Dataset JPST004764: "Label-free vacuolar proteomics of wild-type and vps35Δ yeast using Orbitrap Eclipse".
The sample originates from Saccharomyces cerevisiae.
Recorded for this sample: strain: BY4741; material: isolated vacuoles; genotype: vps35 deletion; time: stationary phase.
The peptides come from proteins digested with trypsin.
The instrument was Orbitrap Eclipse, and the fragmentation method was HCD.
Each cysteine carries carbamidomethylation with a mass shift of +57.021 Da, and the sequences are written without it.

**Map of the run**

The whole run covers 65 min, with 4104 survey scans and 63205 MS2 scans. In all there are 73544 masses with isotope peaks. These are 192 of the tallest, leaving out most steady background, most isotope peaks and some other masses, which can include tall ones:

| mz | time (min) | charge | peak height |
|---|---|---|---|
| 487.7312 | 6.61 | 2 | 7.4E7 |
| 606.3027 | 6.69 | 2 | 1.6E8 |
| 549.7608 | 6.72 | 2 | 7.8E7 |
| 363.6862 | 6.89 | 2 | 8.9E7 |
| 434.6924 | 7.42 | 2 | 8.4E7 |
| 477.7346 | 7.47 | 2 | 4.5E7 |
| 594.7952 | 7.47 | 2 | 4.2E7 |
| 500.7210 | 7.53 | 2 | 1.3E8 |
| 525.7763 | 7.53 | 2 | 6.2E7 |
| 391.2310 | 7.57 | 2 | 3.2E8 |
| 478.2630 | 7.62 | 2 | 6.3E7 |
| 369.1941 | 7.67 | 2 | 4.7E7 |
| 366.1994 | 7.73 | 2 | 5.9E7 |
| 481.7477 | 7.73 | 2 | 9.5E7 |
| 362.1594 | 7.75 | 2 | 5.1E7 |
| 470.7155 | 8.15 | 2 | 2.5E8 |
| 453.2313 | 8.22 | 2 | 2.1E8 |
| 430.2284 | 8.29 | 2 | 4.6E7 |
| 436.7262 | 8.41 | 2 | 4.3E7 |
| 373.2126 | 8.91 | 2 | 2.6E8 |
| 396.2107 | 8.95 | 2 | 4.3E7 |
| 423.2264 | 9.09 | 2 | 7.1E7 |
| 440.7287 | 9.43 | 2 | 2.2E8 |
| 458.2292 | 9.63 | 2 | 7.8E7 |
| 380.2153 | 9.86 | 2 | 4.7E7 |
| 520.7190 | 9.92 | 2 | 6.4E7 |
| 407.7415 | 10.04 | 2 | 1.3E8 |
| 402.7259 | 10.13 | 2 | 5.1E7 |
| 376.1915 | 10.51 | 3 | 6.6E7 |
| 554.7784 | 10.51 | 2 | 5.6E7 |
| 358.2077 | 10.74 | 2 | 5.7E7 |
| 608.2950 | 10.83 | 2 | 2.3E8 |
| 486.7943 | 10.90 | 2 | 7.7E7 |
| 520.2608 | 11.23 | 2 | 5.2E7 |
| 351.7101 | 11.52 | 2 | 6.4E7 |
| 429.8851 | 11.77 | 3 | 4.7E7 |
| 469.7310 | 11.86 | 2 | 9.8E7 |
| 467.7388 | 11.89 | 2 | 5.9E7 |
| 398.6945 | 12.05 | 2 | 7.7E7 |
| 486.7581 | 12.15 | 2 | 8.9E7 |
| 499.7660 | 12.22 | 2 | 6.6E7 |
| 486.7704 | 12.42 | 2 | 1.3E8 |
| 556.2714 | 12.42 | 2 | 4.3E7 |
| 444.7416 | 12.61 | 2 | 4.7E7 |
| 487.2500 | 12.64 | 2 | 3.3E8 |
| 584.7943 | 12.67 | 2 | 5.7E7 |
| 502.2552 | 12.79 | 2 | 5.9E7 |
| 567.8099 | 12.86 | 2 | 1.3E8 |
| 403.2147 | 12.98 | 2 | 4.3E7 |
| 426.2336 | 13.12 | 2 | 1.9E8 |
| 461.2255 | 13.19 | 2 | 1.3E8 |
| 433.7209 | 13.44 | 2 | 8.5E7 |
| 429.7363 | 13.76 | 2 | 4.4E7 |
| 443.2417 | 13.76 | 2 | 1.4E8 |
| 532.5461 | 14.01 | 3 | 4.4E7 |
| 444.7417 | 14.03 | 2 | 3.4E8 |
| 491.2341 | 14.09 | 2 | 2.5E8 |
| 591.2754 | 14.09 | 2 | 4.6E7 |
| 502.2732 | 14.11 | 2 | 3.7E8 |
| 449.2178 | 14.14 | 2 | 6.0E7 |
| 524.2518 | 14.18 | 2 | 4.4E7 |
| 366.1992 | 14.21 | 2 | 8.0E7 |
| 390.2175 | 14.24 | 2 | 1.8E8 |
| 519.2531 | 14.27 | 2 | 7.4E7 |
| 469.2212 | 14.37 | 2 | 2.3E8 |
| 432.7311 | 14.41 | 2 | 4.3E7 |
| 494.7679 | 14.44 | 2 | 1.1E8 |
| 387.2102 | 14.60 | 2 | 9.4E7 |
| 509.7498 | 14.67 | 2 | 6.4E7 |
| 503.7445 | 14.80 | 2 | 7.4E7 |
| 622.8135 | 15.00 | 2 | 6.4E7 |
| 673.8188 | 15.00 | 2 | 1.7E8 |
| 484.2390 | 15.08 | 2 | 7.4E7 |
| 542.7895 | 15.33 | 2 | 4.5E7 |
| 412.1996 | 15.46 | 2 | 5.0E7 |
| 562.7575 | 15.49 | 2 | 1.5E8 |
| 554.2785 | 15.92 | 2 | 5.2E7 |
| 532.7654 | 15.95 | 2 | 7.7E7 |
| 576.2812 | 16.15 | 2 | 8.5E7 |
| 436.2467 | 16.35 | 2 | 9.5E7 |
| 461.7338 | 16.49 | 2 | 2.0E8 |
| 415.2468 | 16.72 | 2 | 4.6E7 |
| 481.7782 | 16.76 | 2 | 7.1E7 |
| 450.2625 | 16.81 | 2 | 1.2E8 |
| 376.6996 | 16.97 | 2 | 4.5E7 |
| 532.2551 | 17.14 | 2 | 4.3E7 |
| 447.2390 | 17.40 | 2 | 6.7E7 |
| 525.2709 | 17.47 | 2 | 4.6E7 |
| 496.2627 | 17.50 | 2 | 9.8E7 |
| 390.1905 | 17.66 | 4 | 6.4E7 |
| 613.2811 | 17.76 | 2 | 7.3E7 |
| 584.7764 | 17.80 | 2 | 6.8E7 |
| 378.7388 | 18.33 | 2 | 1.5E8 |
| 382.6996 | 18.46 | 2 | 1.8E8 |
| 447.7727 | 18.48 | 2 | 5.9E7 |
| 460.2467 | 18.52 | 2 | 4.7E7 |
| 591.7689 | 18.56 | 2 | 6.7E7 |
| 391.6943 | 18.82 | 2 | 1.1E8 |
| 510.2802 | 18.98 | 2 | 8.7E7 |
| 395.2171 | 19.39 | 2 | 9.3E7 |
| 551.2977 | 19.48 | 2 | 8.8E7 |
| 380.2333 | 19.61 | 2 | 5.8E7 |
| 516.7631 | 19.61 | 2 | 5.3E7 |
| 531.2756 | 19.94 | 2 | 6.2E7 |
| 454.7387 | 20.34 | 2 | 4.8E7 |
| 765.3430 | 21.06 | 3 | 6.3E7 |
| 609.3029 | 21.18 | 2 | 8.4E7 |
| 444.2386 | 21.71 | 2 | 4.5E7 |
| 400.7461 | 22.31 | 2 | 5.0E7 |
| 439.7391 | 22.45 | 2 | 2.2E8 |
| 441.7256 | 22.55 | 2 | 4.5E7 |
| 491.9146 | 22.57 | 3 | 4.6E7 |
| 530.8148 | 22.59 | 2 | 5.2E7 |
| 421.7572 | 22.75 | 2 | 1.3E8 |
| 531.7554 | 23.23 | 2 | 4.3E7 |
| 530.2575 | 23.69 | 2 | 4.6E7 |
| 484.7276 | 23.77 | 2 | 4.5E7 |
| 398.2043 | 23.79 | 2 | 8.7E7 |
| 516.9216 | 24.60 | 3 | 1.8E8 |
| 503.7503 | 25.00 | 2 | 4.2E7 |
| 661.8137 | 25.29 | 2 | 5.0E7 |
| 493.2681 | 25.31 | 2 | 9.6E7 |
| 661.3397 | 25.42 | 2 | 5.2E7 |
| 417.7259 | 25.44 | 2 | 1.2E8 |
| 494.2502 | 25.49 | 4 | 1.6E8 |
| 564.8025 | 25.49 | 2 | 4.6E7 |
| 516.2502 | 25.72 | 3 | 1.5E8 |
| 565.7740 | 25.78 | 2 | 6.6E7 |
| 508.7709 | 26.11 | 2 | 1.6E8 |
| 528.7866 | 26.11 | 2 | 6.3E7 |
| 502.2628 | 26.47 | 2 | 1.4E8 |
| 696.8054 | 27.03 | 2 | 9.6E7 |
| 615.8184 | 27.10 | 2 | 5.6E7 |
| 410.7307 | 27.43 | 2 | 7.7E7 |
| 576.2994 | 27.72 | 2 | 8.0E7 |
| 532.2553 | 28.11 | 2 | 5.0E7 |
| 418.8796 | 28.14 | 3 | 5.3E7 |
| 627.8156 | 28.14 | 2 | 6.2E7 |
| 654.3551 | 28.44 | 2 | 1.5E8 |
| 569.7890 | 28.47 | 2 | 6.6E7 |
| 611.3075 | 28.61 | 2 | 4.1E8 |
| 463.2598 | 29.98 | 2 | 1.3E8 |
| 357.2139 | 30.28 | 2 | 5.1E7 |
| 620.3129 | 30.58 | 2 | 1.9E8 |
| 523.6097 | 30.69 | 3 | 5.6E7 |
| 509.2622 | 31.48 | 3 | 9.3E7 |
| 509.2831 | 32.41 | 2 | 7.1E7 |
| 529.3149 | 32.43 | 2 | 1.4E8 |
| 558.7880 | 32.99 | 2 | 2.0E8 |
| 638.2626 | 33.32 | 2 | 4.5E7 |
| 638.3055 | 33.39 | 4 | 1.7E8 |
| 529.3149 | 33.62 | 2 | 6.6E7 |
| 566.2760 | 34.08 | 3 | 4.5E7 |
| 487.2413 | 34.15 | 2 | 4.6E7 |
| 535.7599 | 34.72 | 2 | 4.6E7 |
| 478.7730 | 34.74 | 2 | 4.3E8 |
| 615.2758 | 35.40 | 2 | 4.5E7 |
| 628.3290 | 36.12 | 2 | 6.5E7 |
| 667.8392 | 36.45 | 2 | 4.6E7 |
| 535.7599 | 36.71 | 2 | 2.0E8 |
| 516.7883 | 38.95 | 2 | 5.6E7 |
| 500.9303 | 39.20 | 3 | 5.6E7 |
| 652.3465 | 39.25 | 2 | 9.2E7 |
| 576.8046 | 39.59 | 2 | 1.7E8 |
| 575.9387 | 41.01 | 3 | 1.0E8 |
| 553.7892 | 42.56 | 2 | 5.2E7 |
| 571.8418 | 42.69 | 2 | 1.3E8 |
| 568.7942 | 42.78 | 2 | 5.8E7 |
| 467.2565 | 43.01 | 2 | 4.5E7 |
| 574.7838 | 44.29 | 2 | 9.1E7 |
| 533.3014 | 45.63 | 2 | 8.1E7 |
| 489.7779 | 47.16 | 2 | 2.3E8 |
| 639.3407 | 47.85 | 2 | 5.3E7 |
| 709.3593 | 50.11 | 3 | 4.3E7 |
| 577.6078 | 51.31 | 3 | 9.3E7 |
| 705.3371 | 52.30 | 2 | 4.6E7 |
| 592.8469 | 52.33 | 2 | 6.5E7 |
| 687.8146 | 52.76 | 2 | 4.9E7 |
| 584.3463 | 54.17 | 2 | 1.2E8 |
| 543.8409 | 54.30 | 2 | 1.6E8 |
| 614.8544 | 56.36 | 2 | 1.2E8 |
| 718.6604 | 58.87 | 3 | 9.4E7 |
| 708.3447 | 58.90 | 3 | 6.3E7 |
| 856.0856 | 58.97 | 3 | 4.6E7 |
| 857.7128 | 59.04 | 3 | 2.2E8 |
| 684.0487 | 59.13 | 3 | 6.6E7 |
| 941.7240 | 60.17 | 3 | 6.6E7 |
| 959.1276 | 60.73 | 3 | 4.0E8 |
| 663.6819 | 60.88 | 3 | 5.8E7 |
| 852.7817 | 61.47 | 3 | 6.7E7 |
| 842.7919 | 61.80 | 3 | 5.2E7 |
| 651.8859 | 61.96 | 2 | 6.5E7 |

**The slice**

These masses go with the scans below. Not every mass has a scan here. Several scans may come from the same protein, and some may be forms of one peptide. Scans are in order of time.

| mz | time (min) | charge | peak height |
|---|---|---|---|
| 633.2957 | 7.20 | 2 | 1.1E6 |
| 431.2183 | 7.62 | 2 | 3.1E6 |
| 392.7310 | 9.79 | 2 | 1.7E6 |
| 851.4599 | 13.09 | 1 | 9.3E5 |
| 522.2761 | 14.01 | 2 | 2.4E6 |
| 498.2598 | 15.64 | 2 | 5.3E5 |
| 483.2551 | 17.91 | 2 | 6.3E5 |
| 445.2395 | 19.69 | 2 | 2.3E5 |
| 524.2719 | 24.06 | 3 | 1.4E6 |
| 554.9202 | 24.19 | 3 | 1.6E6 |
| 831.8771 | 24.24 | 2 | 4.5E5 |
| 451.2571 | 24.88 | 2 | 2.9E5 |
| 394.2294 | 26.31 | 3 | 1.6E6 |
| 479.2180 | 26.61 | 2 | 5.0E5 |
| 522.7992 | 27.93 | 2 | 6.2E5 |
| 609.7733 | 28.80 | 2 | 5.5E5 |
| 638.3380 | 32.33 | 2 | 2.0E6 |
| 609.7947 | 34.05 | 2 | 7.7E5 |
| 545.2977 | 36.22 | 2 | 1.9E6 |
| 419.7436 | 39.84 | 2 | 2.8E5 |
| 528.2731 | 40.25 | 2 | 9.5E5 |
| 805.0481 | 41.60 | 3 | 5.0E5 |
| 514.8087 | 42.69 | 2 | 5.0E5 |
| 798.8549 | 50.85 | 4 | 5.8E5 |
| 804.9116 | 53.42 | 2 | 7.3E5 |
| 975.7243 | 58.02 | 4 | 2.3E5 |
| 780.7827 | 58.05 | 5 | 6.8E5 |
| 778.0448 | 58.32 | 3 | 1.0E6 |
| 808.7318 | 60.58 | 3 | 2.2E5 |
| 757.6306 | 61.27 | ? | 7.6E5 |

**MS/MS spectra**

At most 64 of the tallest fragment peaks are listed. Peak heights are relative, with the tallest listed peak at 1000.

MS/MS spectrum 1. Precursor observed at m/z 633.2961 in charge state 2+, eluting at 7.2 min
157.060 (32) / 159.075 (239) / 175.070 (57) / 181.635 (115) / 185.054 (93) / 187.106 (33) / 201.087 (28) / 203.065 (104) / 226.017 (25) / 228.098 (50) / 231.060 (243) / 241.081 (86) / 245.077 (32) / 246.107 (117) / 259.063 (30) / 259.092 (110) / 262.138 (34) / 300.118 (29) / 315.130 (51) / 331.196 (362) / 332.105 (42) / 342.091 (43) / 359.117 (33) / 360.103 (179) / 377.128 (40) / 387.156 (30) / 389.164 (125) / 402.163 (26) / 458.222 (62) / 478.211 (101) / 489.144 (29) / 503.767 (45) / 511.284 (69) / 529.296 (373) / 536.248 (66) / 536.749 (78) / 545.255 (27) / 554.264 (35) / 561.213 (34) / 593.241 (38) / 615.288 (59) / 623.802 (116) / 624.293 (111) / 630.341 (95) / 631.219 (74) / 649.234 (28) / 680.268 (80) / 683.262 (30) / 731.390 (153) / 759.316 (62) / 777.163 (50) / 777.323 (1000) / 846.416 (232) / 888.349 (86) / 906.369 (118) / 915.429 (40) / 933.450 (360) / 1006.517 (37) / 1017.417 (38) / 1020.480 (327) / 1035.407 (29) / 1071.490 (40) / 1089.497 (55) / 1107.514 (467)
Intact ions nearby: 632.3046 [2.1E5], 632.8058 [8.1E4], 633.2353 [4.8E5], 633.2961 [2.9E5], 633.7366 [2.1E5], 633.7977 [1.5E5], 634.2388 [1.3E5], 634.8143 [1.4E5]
Interpreted peaks:
331.196 → y3 +PSK
529.296 → y5 +PT
630.341 → y6 +T
731.390 → y7 +T
846.416 → y8 +D
933.450 → y9 +S
1020.480 → y10 +S
1107.514 → y11 +S
554.264 → y11^2+
159.075 → b2 +SA
246.107 → b3 +S
511.284 → y5-H2O
458.222 → y9-H2O^2+
1089.497 → y11-H2O
545.255 → y11-H2O^2+
228.098 → b3-H2O
315.130 → b4-H2O
402.163 → b5-H2O
624.293 → p-H2O^2+
157.060 → internal-SS-H2O
175.070 → internal-SS
185.054 → internal-SD-H2O
203.065 → internal-SD
377.128 → internal-SSSD
Peptide call: SASSSDTTPTPSK
Conf.: 0.99
Competing matches: none
From: Chromo domain-containing protein 1 (CHD1, P32657)

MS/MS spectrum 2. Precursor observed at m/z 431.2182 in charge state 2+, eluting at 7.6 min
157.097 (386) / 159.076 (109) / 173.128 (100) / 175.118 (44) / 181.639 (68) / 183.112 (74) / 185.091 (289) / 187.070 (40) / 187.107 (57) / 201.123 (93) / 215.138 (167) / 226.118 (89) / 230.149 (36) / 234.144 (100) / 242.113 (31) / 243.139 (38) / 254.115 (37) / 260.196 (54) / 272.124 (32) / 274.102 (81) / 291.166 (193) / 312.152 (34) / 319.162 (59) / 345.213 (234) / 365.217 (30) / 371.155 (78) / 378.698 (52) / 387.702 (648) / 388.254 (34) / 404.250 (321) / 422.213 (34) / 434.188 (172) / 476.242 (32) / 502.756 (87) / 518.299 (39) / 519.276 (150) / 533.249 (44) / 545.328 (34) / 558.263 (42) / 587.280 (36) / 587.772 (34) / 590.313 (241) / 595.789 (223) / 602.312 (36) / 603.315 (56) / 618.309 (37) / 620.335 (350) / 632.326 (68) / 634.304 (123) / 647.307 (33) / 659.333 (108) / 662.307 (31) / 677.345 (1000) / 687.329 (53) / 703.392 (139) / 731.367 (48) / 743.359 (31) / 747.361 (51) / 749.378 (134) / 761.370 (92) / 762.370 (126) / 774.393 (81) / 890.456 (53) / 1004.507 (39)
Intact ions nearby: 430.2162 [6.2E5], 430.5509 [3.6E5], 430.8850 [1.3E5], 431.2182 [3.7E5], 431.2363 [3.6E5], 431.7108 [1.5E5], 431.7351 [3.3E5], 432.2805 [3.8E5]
Interpreted peaks:
234.144 → y2 +SK
291.166 → y3 +G
404.250 → y4 +I
519.276 → y5 +D
590.313 → y6 +A
677.345 → y7 +S
774.393 → y8 +P
387.702 → y8^2+
185.091 → b2 +SP
272.124 → b3 +S
659.333 → y7-H2O
378.698 → y8-H2O^2+
254.115 → b3-H2O
157.097 → a2
422.213 → p-H2O^2+
159.076 → internal-SA
187.070 → internal-AD
274.102 → internal-SAD
371.155 → internal-PSAD
Peptide call: SPSADIGSK
Conf.: 0.99
Competing matches: none
From: Chromo domain-containing protein 1 (CHD1, P32657)

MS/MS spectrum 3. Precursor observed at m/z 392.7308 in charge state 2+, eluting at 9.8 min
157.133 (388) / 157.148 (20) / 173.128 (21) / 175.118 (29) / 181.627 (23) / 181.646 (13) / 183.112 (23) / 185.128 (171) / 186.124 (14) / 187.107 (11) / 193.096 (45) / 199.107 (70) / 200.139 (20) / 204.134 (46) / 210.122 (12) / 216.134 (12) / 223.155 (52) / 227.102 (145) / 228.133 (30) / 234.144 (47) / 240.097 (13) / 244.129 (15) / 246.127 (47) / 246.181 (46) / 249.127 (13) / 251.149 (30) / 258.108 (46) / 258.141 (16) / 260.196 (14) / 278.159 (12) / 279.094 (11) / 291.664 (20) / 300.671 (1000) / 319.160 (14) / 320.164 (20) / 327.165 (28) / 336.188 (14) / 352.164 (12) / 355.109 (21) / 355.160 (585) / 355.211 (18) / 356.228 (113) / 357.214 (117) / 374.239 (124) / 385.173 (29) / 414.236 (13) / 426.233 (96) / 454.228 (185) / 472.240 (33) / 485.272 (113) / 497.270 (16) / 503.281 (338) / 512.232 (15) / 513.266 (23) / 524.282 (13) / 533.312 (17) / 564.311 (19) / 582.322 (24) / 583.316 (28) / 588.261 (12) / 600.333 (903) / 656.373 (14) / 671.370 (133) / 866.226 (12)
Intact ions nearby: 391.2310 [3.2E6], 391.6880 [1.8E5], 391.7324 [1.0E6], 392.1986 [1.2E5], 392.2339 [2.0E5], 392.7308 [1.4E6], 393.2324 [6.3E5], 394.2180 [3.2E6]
Interpreted peaks:
246.181 → y2 +VK
374.239 → y3 +Q
503.281 → y4 +E
600.333 → y5 +P
300.671 → y5^2+
671.370 → y6 +A
336.188 → y6^2+
185.128 → b2 +LA
356.228 → y3-H2O
357.214 → y3-NH3
485.272 → y4-H2O
582.322 → y5-H2O
291.664 → y5-H2O^2+
157.133 → a2
199.107 → internal-PE-CO
200.139 → internal-QV-CO
227.102 → internal-PE
228.133 → internal-QV
240.097 → internal-EQ-H2O
258.108 → internal-EQ
355.160 → internal-PEQ
454.228 → internal-PEQV
Peptide call: LAPEQVK
Conf.: 0.99
Competing matches: none
From: Chromo domain-containing protein 1 (CHD1, P32657)

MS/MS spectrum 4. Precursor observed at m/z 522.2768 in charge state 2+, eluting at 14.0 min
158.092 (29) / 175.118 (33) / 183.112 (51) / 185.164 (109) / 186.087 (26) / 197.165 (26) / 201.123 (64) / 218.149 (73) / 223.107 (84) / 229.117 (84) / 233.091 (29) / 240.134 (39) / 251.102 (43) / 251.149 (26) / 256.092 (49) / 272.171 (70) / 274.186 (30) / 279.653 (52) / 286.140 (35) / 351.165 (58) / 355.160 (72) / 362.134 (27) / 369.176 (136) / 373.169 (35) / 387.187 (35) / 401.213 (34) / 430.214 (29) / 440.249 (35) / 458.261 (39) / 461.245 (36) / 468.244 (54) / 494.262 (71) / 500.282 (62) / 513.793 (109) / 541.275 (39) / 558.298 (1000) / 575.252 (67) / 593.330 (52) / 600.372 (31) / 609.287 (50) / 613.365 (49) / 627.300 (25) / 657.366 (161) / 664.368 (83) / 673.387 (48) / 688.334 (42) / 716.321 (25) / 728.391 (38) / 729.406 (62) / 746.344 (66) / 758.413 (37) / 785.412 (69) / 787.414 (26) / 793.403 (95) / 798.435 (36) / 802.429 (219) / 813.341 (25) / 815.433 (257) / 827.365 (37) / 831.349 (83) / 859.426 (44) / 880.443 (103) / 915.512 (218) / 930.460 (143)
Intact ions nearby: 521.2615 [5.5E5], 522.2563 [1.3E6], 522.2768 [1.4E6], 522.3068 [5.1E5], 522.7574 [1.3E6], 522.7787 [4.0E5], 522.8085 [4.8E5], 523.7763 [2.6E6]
Interpreted peaks:
175.118 → y1 +R
461.245 → y4 +SAQ
558.298 → y5 +P
279.653 → y5^2+
657.366 → y6 +V
758.413 → y7 +T
815.433 → y8 +G
930.460 → y9 +D
229.117 → b2 +LD
286.140 → b3 +G
387.187 → b4 +T
158.092 → y1-NH3
541.275 → y5-NH3
369.176 → b4-H2O
468.244 → b5-H2O
201.123 → a2
373.169 → internal-DGTV
Peptide call: LDGTVPSAQR
Conf.: 0.99
Competing matches: none
From: Chromo domain-containing protein 1 (CHD1, P32657)
Probable second peptide in the scan: KLEEQLGVK (2+), giving y6 673.387, b7 798.435, y7 802.429, y8 915.512

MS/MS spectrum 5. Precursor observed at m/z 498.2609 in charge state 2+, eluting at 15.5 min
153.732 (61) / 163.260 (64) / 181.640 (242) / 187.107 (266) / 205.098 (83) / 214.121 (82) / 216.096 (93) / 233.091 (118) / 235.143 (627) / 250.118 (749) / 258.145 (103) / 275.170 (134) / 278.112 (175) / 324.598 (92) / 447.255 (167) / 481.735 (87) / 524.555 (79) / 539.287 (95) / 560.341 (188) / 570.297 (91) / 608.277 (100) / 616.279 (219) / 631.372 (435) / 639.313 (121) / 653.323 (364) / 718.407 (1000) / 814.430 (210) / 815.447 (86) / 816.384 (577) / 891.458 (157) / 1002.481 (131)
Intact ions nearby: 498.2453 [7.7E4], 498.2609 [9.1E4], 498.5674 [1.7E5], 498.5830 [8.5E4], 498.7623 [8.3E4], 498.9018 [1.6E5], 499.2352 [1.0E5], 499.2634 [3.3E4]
Interpreted peaks:
275.170 → y3 +GAK
447.255 → y5 +TA
560.341 → y6 +L
631.372 → y7 +A
718.407 → y8 +S
278.112 → b2 +NY
258.145 → y3-NH3
250.118 → a2
Peptide call: NYSALTAGAK
Conf.: 0.99
Competing matches: none
From: Chromo domain-containing protein 1 (CHD1, P32657)

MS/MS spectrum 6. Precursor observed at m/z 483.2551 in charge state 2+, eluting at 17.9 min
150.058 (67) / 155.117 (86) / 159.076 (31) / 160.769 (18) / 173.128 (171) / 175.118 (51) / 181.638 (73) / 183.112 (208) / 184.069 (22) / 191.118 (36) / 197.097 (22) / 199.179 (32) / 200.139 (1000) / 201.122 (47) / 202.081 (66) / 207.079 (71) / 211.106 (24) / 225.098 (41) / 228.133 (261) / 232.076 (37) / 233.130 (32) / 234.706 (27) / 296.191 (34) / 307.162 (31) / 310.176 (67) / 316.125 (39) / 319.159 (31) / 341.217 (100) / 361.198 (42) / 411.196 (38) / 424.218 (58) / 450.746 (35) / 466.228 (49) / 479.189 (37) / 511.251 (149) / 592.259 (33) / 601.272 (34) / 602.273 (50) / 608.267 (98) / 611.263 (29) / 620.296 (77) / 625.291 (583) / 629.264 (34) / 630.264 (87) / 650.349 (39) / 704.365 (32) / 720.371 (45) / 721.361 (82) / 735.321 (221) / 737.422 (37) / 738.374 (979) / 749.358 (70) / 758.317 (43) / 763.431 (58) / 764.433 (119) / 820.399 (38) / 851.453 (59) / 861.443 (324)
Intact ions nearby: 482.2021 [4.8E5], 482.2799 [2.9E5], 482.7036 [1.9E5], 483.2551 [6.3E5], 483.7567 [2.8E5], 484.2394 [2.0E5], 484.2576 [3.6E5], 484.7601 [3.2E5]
Interpreted peaks:
310.176 → y2 +YK
424.218 → y3 +N
511.251 → y4 +S
625.291 → y5 +N
738.374 → y6 +I
851.453 → y7 +L
228.133 → b2 +NL
341.217 → b3 +I
608.267 → y5-NH3
720.371 → y6-H2O
211.106 → b2-NH3
200.139 → a2
202.081 → internal-NS
316.125 → internal-NSN
479.189 → internal-NSNY
Peptide call: NLINSNYK
Conf.: 0.99
Competing matches: none
From: Chromo domain-containing protein 1 (CHD1, P32657)

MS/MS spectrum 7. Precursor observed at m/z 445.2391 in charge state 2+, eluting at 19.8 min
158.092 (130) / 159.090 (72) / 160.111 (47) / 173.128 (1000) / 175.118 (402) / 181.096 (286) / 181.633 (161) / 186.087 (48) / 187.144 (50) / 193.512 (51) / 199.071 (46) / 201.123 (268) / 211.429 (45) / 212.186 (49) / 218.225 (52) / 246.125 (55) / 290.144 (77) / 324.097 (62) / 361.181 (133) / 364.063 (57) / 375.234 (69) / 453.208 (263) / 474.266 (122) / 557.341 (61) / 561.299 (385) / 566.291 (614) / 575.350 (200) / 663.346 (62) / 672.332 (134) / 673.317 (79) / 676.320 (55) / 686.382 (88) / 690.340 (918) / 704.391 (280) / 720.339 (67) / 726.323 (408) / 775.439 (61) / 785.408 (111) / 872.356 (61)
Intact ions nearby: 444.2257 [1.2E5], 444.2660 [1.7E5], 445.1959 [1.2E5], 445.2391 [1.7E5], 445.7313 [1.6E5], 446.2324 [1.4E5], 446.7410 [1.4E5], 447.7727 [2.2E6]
Interpreted peaks:
175.118 → y1 +R
375.234 → y3 +LS
575.350 → y5 +SL
704.391 → y6 +E
186.087 → b2 +NA
557.341 → y5-H2O
686.382 → y6-H2O
158.092 → a2
Peptide call: NAESLLSR
Conf.: 0.99
Competing matches: none
From: Chromo domain-containing protein 1 (CHD1, P32657)

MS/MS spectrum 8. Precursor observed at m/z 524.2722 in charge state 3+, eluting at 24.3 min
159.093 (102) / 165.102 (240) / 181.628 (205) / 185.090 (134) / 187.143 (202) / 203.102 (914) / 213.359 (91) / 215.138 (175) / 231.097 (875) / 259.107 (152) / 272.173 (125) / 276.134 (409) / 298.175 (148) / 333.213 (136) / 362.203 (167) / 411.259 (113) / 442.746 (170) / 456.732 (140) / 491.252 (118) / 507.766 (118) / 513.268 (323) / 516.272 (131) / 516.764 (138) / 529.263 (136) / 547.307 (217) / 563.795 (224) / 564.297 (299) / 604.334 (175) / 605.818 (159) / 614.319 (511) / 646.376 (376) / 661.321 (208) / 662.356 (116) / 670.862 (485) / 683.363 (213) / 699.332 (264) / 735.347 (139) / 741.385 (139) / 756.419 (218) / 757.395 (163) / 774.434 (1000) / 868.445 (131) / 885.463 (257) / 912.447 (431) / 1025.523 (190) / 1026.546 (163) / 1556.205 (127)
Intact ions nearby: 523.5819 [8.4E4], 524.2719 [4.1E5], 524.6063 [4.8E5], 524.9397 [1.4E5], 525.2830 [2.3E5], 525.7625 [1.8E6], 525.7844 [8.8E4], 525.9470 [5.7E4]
Interpreted peaks:
362.203 → y3 +SQK
491.252 → y4 +E
604.334 → y5 +I
741.385 → y6 +H
912.447 → y8 +GN
456.732 → y8^2+
1025.523 → y9 +I
513.268 → y9^2+
563.795 → y10^2+ +T
614.319 → y11^2+ +T
670.862 → y12^2+ +L
231.097 → b2 +TE
605.818 → y11-NH3^2+
662.356 → y12-NH3^2+
203.102 → a2
187.143 → internal-LT-CO
215.138 → internal-LT
564.297 → y10^2+ iso1
Peptide call: TELTTIGNHIESQK
Conf.: 0.99
Competing matches: none
From: Chromo domain-containing protein 1 (CHD1, P32657)

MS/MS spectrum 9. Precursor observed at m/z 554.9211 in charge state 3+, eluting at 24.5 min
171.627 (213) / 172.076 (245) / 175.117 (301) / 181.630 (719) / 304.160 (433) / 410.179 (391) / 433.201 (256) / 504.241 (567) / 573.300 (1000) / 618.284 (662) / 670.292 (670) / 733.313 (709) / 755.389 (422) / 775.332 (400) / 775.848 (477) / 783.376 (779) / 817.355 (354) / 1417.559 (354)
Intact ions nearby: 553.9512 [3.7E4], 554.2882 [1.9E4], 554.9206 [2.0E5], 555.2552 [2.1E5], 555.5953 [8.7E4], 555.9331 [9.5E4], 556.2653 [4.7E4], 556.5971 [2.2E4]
Interpreted peaks:
175.117 → y1 +R
304.160 → y2 +E
433.201 → y3 +E
504.241 → y4 +A
618.284 → y5 +N
733.313 → y6 +D
410.179 → b4
670.292 → b6 +PY
783.376 → b7 +L
Peptide call: ASNHPYLFDNAEER
Conf.: 0.99
Competing matches: none
From: Chromo domain-containing protein 1 (CHD1, P32657)

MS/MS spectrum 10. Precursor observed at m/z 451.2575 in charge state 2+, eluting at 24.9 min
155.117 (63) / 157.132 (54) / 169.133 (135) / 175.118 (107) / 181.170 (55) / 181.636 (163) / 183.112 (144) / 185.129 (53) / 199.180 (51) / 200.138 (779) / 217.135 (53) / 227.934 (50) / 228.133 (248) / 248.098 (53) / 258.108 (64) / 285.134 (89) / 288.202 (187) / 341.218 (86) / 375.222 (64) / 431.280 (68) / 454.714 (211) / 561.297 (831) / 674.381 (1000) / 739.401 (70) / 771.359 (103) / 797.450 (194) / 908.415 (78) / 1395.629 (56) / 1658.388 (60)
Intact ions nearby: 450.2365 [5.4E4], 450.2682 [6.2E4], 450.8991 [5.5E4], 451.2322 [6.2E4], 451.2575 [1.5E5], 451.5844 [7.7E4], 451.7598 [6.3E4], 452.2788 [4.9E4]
Interpreted peaks:
175.118 → y1 +R
288.202 → y2 +I
561.297 → y5 +GSE
674.381 → y6 +I
228.133 → b2 +NL
341.218 → b3 +I
200.138 → a2
Peptide call: NLIGSEIR
Conf.: 0.95
Competing matches: none
From: pH-response regulator protein palA/RIM20 (RIM20, Q12033)

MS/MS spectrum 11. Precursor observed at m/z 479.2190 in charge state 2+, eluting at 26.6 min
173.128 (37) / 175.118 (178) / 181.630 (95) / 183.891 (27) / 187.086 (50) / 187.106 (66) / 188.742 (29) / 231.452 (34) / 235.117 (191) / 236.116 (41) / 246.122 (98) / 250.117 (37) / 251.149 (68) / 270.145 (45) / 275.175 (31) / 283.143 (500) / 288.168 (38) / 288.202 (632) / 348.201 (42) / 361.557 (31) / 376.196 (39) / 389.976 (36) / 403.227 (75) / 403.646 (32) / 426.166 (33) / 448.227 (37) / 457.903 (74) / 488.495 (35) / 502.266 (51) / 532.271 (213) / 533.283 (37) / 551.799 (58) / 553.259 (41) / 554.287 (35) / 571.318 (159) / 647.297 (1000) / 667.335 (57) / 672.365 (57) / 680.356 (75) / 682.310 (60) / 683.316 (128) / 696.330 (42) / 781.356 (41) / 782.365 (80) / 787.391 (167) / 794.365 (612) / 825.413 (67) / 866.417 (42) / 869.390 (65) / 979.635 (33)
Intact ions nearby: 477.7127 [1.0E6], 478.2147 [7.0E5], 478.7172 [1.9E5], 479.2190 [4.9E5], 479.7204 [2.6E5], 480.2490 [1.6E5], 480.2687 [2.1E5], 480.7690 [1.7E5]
Interpreted peaks:
175.118 → y1 +R
288.202 → y2 +L
403.227 → y3 +D
532.271 → y4 +E
647.297 → y5 +D
794.365 → y6 +F
426.166 → b3 +YFD
283.143 → a2
Peptide call: YFDEDLR
Conf.: 0.99
Competing matches: none
From: pH-response regulator protein palA/RIM20 (RIM20, Q12033)

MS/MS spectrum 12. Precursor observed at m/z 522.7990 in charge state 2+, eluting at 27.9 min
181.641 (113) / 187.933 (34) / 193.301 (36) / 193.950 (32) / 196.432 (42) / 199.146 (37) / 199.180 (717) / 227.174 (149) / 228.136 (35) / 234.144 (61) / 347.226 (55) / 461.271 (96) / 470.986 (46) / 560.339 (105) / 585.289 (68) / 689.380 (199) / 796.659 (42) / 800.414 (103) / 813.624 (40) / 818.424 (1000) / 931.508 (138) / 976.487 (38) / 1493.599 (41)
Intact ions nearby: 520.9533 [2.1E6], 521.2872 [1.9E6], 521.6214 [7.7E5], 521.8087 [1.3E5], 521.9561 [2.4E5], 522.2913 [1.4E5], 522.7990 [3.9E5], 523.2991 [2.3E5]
Interpreted peaks:
234.144 → y2 +SK
347.226 → y3 +L
461.271 → y4 +N
560.339 → y5 +V
689.380 → y6 +E
818.424 → y7 +E
931.508 → y8 +I
227.174 → b2 +LI
800.414 → y7-H2O
199.180 → a2
228.136 → internal-NL
Peptide call: LIEEVNLSK
Conf.: 0.99
Competing matches: none
From: pH-response regulator protein palA/RIM20 (RIM20, Q12033)

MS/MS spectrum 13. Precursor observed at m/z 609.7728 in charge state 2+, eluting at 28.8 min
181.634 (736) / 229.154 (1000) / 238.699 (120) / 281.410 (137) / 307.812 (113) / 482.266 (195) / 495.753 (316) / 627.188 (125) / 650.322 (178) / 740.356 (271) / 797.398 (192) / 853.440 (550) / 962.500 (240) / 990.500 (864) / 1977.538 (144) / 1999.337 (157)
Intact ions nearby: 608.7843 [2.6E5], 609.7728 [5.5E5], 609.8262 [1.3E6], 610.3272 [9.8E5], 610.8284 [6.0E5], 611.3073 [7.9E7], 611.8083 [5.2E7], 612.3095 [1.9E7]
Interpreted peaks:
650.322 → y5
797.398 → y6 +F
Peptide call: EYEFYTNPR
Conf.: 0.80
Competing matches: none
From: Chromo domain-containing protein 1 (CHD1, P32657), if the peptide is right

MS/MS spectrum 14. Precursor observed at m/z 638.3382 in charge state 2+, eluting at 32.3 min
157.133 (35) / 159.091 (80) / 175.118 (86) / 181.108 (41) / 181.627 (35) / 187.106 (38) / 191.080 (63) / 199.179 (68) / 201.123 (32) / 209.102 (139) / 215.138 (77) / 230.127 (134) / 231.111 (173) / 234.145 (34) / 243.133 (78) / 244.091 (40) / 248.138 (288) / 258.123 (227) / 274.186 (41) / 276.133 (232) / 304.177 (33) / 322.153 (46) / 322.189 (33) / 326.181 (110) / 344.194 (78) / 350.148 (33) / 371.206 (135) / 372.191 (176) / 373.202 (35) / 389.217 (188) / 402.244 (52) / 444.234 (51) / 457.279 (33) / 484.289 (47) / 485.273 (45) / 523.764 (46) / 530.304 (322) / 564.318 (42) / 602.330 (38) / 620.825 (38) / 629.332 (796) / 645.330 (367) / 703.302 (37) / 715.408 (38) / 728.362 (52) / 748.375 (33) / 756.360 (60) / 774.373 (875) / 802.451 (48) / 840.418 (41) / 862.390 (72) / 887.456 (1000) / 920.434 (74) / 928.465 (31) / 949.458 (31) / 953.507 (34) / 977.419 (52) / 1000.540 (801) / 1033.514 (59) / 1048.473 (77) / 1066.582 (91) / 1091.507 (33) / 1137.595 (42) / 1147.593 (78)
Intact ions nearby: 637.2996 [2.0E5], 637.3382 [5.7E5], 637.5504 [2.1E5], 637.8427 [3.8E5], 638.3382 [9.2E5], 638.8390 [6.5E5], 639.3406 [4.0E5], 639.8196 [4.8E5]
Interpreted peaks:
175.118 → y1 +R
274.186 → y2 +V
402.244 → y3 +Q
530.304 → y4 +Q
645.330 → y5 +D
774.373 → y6 +E
887.456 → y7 +I
444.234 → y7^2+
1000.540 → y8 +I
276.133 → b2 +QF
389.217 → b3 +I
756.360 → y6-H2O
258.123 → b2-H2O
371.206 → b3-H2O
372.191 → b3-NH3
484.289 → b4-H2O
485.273 → b4-NH3
728.362 → b6-H2O
248.138 → a2
629.332 → p-H2O^2+
215.138 → internal-IE-CO
243.133 → internal-IE
244.091 → internal-DQ
Peptide call: QFIIEDQQVR
Conf.: 0.99
Competing matches: none
From: Chromo domain-containing protein 1 (CHD1, P32657)

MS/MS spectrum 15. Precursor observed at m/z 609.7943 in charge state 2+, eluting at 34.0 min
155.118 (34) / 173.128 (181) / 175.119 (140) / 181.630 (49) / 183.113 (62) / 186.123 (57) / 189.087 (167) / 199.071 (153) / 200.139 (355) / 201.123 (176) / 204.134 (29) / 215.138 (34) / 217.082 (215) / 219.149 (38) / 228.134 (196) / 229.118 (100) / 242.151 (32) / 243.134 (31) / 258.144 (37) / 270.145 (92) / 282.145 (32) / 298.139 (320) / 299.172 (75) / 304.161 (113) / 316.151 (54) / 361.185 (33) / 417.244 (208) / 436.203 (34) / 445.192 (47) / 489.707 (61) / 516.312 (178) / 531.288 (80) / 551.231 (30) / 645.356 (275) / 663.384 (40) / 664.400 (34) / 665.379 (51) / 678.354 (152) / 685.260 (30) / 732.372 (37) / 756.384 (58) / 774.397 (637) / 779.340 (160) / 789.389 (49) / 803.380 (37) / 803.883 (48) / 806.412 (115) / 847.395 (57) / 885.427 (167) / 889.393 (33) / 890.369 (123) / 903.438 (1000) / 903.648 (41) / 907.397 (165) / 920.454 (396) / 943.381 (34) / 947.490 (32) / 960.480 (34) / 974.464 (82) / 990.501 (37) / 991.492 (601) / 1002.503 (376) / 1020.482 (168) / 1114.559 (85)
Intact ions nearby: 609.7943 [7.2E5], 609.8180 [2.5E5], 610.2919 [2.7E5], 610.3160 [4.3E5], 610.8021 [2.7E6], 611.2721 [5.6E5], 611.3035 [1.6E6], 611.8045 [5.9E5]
Interpreted peaks:
175.119 → y1 +R
304.161 → y2 +E
417.244 → y3 +L
516.312 → y4 +V
645.356 → y5 +E
774.397 → y6 +E
903.438 → y7 +E
1002.503 → y8 +V
217.082 → b2 +DT
316.151 → b3 +V
445.192 → b4 +E
756.384 → y6-H2O
885.427 → y7-H2O
199.071 → b2-H2O
298.139 → b3-H2O
685.260 → b6-H2O
189.087 → a2
173.128 → internal-TV-CO
183.113 → internal-TV-H2O
201.123 → internal-TV
215.138 → internal-LE-CO
229.118 → internal-VE
243.134 → internal-LE
Peptide call: DTVEEEVLER
Conf.: 0.99
Competing matches: none
From: Chromo domain-containing protein 1 (CHD1, P32657)

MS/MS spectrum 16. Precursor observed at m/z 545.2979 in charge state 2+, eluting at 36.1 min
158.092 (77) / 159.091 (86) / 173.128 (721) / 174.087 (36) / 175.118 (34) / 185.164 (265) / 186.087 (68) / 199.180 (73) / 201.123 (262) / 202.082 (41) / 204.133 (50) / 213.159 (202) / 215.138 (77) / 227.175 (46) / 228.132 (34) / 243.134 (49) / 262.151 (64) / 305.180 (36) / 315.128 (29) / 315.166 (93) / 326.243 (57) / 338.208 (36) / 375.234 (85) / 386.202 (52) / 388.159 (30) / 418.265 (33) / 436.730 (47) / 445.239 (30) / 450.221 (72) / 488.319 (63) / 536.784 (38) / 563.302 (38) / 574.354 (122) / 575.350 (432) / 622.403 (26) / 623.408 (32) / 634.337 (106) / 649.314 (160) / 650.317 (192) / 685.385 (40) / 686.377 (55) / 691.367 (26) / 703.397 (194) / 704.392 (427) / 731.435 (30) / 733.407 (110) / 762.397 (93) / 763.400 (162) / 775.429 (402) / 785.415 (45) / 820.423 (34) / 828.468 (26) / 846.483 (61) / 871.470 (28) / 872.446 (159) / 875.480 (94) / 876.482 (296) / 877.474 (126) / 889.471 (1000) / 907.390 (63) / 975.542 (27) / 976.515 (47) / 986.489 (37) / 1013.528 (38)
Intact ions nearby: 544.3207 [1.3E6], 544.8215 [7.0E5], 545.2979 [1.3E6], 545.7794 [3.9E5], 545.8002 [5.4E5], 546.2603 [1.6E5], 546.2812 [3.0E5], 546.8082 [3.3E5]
Compared with scan 7, this peptide measures about 200.12 Da heavier. Recurring here: that scan's y1, y3, y5 and y6. Shifted by that mass: that scan's b2 to 386.202 (b4 here).
Interpreted peaks:
175.118 → y1 +R
262.151 → y2 +S
375.234 → y3 +L
488.319 → y4 +L
575.350 → y5 +S
704.392 → y6 +E
775.429 → y7 +A
889.471 → y8 +N
445.239 → y8^2+
201.123 → b2 +SL
315.166 → b3 +N
386.202 → b4 +A
158.092 → y1-NH3
686.377 → y6-H2O
872.446 → y8-NH3
436.730 → y8-NH3^2+
173.128 → a2
536.784 → p-NH3^2+
186.087 → internal-NA
199.180 → internal-LL-CO
227.175 → internal-LL
228.132 → internal-LN
315.128 → internal-NAE
Peptide call: SLNAESLLSR
Conf.: 0.99
Competing matches: none
From: Chromo domain-containing protein 1 (CHD1, P32657)
Probable second peptide in the scan: LVLLGDSSVGK (2+), giving y2 204.133, b2 213.159, b3 326.243, y7 649.314, y8 762.397, y9 875.480

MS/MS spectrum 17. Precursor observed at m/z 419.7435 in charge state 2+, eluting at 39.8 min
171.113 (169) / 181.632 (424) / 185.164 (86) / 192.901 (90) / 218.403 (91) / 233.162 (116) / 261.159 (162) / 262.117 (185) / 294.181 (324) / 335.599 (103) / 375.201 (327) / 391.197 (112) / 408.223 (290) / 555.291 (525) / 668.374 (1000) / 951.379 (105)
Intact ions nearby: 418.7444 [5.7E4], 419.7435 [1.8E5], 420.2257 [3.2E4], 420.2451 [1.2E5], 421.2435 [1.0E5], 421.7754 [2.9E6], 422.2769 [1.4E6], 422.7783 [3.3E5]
Interpreted peaks:
294.181 → y2 +FK
408.223 → y3 +N
555.291 → y4 +F
668.374 → y5 +L
171.113 → b2 +AV
391.197 → y3-NH3
233.162 → internal-LF-CO
261.159 → internal-LF
262.117 → internal-FN
375.201 → internal-LFN
Peptide call: AVLFNFK
Conf.: 0.99
Competing matches: none
From: Chromo domain-containing protein 1 (CHD1, P32657)

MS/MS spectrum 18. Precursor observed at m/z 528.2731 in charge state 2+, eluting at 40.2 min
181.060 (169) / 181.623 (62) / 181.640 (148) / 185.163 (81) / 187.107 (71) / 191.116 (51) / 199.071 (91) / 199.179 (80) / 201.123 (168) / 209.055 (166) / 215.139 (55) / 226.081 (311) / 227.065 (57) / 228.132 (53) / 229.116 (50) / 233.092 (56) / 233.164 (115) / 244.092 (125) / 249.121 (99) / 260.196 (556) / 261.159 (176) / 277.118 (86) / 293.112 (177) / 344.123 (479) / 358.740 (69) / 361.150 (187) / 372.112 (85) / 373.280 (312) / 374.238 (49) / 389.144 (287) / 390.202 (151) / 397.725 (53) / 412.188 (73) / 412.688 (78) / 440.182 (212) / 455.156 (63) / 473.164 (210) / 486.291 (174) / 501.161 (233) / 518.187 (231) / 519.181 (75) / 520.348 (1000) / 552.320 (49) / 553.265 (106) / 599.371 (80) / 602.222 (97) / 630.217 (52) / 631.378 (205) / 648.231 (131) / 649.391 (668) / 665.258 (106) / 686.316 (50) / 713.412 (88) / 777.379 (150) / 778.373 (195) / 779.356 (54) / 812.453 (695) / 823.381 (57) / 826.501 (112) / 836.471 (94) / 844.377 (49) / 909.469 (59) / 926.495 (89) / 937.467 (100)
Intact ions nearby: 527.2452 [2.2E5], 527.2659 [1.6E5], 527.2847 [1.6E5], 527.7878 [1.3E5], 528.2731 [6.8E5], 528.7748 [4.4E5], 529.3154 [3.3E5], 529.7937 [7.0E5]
Interpreted peaks:
260.196 → y2 +IK
373.280 → y3 +L
520.348 → y4 +F
649.391 → y5 +E
812.453 → y6 +Y
926.495 → y7 +N
244.092 → b2 +EN
631.378 → y5-H2O
397.725 → y6-H2O^2+
909.469 → y7-NH3
226.081 → b2-H2O
227.065 → b2-NH3
389.144 → b3-H2O
518.187 → b4-H2O
665.258 → b5-H2O
233.164 → internal-FL-CO
249.121 → internal-EF-CO
261.159 → internal-FL
277.118 → internal-EF
293.112 → internal-YE
390.202 → internal-EFL
440.182 → internal-YEF
553.265 → internal-YEFL
Peptide call: ENYEFLIK
Conf.: 0.99
Competing matches: none
From: Chromo domain-containing protein 1 (CHD1, P32657)

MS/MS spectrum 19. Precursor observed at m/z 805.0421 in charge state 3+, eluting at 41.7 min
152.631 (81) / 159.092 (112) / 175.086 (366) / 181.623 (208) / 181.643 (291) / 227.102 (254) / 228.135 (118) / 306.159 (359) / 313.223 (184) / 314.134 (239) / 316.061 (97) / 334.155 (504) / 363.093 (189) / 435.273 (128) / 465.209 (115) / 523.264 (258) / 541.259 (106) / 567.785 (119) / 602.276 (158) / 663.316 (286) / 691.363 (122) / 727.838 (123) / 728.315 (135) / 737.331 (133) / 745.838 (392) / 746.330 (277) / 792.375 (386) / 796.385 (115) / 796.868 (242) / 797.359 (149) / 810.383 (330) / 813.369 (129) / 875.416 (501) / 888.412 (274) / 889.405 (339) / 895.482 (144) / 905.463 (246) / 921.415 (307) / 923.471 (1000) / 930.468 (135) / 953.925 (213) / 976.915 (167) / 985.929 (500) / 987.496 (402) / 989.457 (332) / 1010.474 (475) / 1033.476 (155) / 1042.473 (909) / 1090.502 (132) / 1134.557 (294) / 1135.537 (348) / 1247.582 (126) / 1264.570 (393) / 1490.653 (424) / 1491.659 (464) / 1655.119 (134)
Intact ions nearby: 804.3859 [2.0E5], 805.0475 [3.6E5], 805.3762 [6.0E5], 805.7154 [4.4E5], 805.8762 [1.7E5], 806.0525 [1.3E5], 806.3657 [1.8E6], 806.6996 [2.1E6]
Interpreted peaks:
602.276 → y4
888.412 → y7 +NTA
989.457 → y8 +T
1090.502 → y9 +T
1264.570 → y11 +SS
1490.653 → y13 +PE
745.838 → y13^2+
523.264 → b5
810.383 → b7 +WT
923.471 → b8 +L
737.331 → y13-NH3^2+
792.375 → b7-H2O
905.463 → b8-H2O
895.482 → a8
314.134 → internal-PES
159.092 → imm(W)
1491.659 → y13 iso1
Peptide call: HGTLNWTLPESSTTNTAYYEK
Conf.: 0.90
Competing matches: none
From: pH-response regulator protein palA/RIM20 (RIM20, Q12033)

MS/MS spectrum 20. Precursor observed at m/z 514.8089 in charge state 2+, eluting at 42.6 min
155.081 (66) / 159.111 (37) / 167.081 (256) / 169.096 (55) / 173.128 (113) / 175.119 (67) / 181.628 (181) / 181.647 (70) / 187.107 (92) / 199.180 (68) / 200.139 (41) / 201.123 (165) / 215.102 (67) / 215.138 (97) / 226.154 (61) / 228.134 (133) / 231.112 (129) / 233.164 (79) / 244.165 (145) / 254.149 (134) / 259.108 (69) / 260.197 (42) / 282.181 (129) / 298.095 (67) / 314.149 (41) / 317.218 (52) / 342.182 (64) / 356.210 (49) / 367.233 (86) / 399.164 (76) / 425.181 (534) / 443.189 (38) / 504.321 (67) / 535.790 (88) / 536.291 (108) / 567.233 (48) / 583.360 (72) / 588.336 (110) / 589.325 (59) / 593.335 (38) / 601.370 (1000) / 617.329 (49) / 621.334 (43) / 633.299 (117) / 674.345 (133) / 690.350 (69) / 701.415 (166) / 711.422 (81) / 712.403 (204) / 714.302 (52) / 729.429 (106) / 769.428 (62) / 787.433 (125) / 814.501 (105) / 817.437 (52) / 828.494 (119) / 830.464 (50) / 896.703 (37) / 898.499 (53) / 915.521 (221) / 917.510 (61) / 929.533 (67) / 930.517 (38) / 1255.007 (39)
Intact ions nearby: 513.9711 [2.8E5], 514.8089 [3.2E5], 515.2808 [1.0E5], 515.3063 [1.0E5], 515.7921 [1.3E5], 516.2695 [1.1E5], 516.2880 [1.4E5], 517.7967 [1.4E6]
Interpreted peaks:
260.197 → y2 +IK
504.321 → y4 +PF
601.370 → y5 +P
729.429 → y6 +Q
828.494 → y7 +V
915.521 → y8 +S
201.123 → b2 +LS
769.428 → b7
712.403 → y6-NH3
898.499 → y8-NH3
282.181 → b3-H2O
173.128 → a2
342.182 → internal-PPF
Peptide call: LSVQPPFIK
Conf.: 0.99
Competing matches: none
From: Chromo domain-containing protein 1 (CHD1, P32657)

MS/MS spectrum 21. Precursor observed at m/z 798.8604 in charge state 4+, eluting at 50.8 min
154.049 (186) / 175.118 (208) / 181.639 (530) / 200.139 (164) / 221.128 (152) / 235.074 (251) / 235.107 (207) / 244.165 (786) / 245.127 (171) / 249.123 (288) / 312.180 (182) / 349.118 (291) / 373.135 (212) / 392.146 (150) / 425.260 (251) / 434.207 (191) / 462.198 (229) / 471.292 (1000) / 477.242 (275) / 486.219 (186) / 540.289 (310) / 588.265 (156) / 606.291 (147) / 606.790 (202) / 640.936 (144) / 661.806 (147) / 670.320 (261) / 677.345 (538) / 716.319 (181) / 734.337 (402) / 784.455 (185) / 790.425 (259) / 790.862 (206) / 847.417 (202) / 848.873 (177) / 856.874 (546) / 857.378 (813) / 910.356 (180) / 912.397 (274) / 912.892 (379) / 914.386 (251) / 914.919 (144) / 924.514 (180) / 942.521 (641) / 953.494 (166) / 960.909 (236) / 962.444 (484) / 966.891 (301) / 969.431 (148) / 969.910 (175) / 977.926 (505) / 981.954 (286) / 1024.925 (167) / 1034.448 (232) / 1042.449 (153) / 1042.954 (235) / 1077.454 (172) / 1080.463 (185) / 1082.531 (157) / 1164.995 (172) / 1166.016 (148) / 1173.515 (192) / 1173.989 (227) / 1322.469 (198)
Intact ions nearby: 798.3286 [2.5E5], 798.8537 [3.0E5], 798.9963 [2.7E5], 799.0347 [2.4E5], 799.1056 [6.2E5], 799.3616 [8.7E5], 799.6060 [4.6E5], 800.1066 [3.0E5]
Interpreted peaks:
175.118 → y1 +R
312.180 → y2 +H
425.260 → y3 +L
540.289 → y4 +D
677.345 → y5 +H
790.425 → y6 +I
953.494 → y7 +Y
1082.531 → y8 +E
606.291 → y9^2+ +E
670.320 → y10^2+ +Q
856.874 → y13^2+ +DEE
977.926 → y15^2+ +NQ
1042.449 → y16^2+ +E
1173.515 → y18^2+ +DF
249.123 → b2 +FT
477.242 → b4 +ID
734.337 → b6 +QE
847.417 → b7 +I
962.444 → b8 +D
661.806 → y10-NH3^2+
790.862 → y12-NH3^2+
912.397 → y14-NH3^2+
1164.995 → y18-NH3^2+
588.265 → b5-NH3
716.319 → b6-H2O
221.128 → a2
373.135 → internal-DQE
392.146 → internal-DFE
486.219 → internal-IDQE
606.790 → y9^2+ iso1
857.378 → y13^2+ iso1
912.892 → y14-NH3^2+ iso1
1042.954 → y16^2+ iso1
Peptide call: FTIDQEIDFENQDEEQEEYIHDLHR
Conf.: 0.90
Competing matches: none
From: Chromo domain-containing protein 1 (CHD1, P32657)

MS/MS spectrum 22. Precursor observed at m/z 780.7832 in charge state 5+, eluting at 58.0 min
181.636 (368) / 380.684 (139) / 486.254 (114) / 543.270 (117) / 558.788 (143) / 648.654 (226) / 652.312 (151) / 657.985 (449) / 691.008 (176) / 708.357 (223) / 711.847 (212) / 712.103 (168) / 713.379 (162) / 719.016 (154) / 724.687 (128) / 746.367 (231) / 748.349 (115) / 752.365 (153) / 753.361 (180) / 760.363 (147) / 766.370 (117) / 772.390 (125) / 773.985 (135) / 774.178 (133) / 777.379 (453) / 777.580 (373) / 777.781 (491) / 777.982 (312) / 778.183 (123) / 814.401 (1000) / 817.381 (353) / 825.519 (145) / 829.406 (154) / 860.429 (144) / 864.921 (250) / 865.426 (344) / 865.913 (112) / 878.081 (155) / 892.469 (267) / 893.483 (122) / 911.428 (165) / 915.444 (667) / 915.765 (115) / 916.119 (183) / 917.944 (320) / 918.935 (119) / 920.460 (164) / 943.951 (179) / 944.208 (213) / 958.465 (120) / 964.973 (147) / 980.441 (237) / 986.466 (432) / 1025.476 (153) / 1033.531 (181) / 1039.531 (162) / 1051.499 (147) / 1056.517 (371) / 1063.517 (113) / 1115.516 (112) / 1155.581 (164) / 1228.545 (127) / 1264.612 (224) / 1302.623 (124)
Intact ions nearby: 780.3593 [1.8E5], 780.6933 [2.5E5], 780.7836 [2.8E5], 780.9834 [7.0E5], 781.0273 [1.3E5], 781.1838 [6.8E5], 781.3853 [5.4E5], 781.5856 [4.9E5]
Interpreted peaks:
892.469 → y8
558.788 → y10^2+ +SH
1302.623 → y12 +GE
708.357 → y13^2+ +L
814.401 → y15^2+ +PD
543.270 → y15^3+
864.921 → y16^2+ +T
915.444 → y17^2+ +T
964.973 → y18^2+ +V
878.081 → y24^3+
915.765 → y25^3+ +L
1025.476 → y28^3+ +DDV
486.254 → b4
713.379 → b6 +LN
1056.517 → b9 +LDD
1155.581 → b10 +V
860.429 → b15^2+
917.944 → b16^2+ +D
986.466 → b17^2+ +H
657.985 → b17^3+
691.008 → b18^3+ +V
724.687 → b19^3+ +T
777.379 → p-NH3^5+
777.580 → p-NH3^5+ iso1
777.781 → p-NH3^5+ iso2
777.982 → p-NH3^5+ iso3
865.426 → y16^2+ iso1
Peptide call: KLEDLNLDDVLNHAEDHVTTPDLGESHLGGEEFLK
Conf.: 0.90
Competing matches: none
From: Chromo domain-containing protein 1 (CHD1, P32657)

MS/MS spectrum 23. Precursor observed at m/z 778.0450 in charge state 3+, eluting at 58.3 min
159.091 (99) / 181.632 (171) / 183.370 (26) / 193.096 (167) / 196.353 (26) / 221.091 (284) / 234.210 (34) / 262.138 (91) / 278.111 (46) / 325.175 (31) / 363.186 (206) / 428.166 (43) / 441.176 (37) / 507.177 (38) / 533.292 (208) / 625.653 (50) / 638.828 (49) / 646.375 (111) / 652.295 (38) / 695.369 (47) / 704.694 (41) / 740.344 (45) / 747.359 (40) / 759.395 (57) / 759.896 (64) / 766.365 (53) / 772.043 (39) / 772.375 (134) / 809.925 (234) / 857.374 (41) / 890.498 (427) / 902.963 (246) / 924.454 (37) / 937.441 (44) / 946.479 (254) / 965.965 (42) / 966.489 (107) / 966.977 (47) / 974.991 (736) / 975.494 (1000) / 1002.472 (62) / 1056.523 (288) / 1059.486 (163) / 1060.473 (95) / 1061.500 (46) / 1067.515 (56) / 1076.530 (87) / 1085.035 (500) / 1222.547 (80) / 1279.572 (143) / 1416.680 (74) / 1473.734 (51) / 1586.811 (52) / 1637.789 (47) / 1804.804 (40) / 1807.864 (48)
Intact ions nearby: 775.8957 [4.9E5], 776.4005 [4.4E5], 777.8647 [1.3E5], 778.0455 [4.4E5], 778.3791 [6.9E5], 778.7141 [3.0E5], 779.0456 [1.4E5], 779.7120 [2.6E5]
Interpreted peaks:
262.138 → y2 +DK
363.186 → y3 +T
533.292 → y5 +GI
646.375 → y6 +L
890.498 → y8 +PF
638.828 → y11^2+ +RDD
695.369 → y12^2+ +I
759.395 → y13^2+ +Q
809.925 → y14^2+ +T
902.963 → y15^2+ +W
946.479 → y16^2+ +S
974.991 → y17^2+ +G
1056.523 → y18^2+ +Y
1085.035 → y19^2+ +G
221.091 → b2 +YG
441.176 → b4 +YG
193.096 → a2
772.043 → p-H2O^3+
772.375 → p-NH3^3+
278.111 → internal-GYG
159.091 → imm(W)
759.896 → y13^2+ iso1
975.494 → y17^2+ iso1
Peptide call: YGYGSWTQIRDDPFLGITDK
Conf.: 0.99
Competing matches: none
From: Chromo domain-containing protein 1 (CHD1, P32657)

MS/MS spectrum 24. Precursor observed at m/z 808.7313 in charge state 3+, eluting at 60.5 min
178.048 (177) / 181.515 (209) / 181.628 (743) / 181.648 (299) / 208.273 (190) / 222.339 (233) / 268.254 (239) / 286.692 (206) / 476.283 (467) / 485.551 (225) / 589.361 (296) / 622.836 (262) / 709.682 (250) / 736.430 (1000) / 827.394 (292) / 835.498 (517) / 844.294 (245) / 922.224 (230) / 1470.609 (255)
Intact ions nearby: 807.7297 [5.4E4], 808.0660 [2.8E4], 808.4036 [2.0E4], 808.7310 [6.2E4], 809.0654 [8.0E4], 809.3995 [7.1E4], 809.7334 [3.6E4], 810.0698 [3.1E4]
Interpreted peaks:
476.283 → y4
589.361 → y5 +L
736.430 → y6 +F
835.498 → y7 +V
827.394 → b7
Peptide call: ISIDHFNSPDSNDFVFLLSTR
Conf.: 0.90
Competing matches: none
From: Chromo domain-containing protein 1 (CHD1, P32657)

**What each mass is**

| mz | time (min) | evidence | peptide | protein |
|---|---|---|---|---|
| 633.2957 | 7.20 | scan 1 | SASSSDTTPTPSK | CHD1 |
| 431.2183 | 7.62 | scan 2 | SPSADIGSK | CHD1 |
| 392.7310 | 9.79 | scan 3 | LAPEQVK | CHD1 |
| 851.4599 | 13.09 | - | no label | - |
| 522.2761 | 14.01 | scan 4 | LDGTVPSAQR | CHD1 |
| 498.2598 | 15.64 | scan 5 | NYSALTAGAK | CHD1 |
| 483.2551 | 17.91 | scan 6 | NLINSNYK | CHD1 |
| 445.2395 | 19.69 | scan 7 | NAESLLSR | CHD1 |
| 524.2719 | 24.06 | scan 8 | TELTTIGNHIESQK | CHD1 |
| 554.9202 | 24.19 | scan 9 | ASNHPYLFDNAEER | CHD1 |
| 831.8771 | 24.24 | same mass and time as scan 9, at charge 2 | ASNHPYLFDNAEER | CHD1 |
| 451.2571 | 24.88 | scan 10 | NLIGSEIR | RIM20 |
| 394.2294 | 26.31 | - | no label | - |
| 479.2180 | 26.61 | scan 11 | YFDEDLR | RIM20 |
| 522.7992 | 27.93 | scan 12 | LIEEVNLSK | RIM20 |
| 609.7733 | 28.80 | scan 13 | EYEFYTNPR (uncertain) | CHD1, if the peptide is right |
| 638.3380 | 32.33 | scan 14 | QFIIEDQQVR | CHD1 |
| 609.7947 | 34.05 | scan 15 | DTVEEEVLER | CHD1 |
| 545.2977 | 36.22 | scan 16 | SLNAESLLSR | CHD1 |
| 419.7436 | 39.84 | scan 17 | AVLFNFK | CHD1 |
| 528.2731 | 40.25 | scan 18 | ENYEFLIK | CHD1 |
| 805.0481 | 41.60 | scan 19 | HGTLNWTLPESSTTNTAYYEK | RIM20 |
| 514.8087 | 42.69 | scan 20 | LSVQPPFIK | CHD1 |
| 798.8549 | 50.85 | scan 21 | FTIDQEIDFENQDEEQEEYIHDLHR | CHD1 |
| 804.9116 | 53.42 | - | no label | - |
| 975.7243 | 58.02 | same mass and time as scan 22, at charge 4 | KLEDLNLDDVLNHAEDHVTTPDLGESHLGGEEFLK | CHD1 |
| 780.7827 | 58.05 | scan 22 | KLEDLNLDDVLNHAEDHVTTPDLGESHLGGEEFLK | CHD1 |
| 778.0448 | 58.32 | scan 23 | YGYGSWTQIRDDPFLGITDK | CHD1 |
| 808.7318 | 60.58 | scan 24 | ISIDHFNSPDSNDFVFLLSTR | CHD1 |
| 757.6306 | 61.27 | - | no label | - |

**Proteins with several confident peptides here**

- Scans 1, 2, 3, 4, 5, 6, 7, 8, 9, 14, 15, 16, 17, 18, 20, 21, 22, 23 and 24: 19 peptides of Chromo domain-containing protein 1 (CHD1, P32657). These scans cover residues 209-216, 248-257, 330-336, 364-372, 564-588, 633-642, 658-671, 741-750, 752-772, 823-832, 885-919, 1117-1123, 1127-1136, 1145-1152, 1190-1209, 1223-1235, 1272-1280 and 1410-1423 of its 1468 residues. Scan 13 may belong here too.
- Scans 10, 11, 12 and 19: 4 peptides of pH-response regulator protein palA/RIM20 (RIM20, Q12033). These scans cover residues 434-454, 482-489, 550-556 and 568-576 of its 661 residues.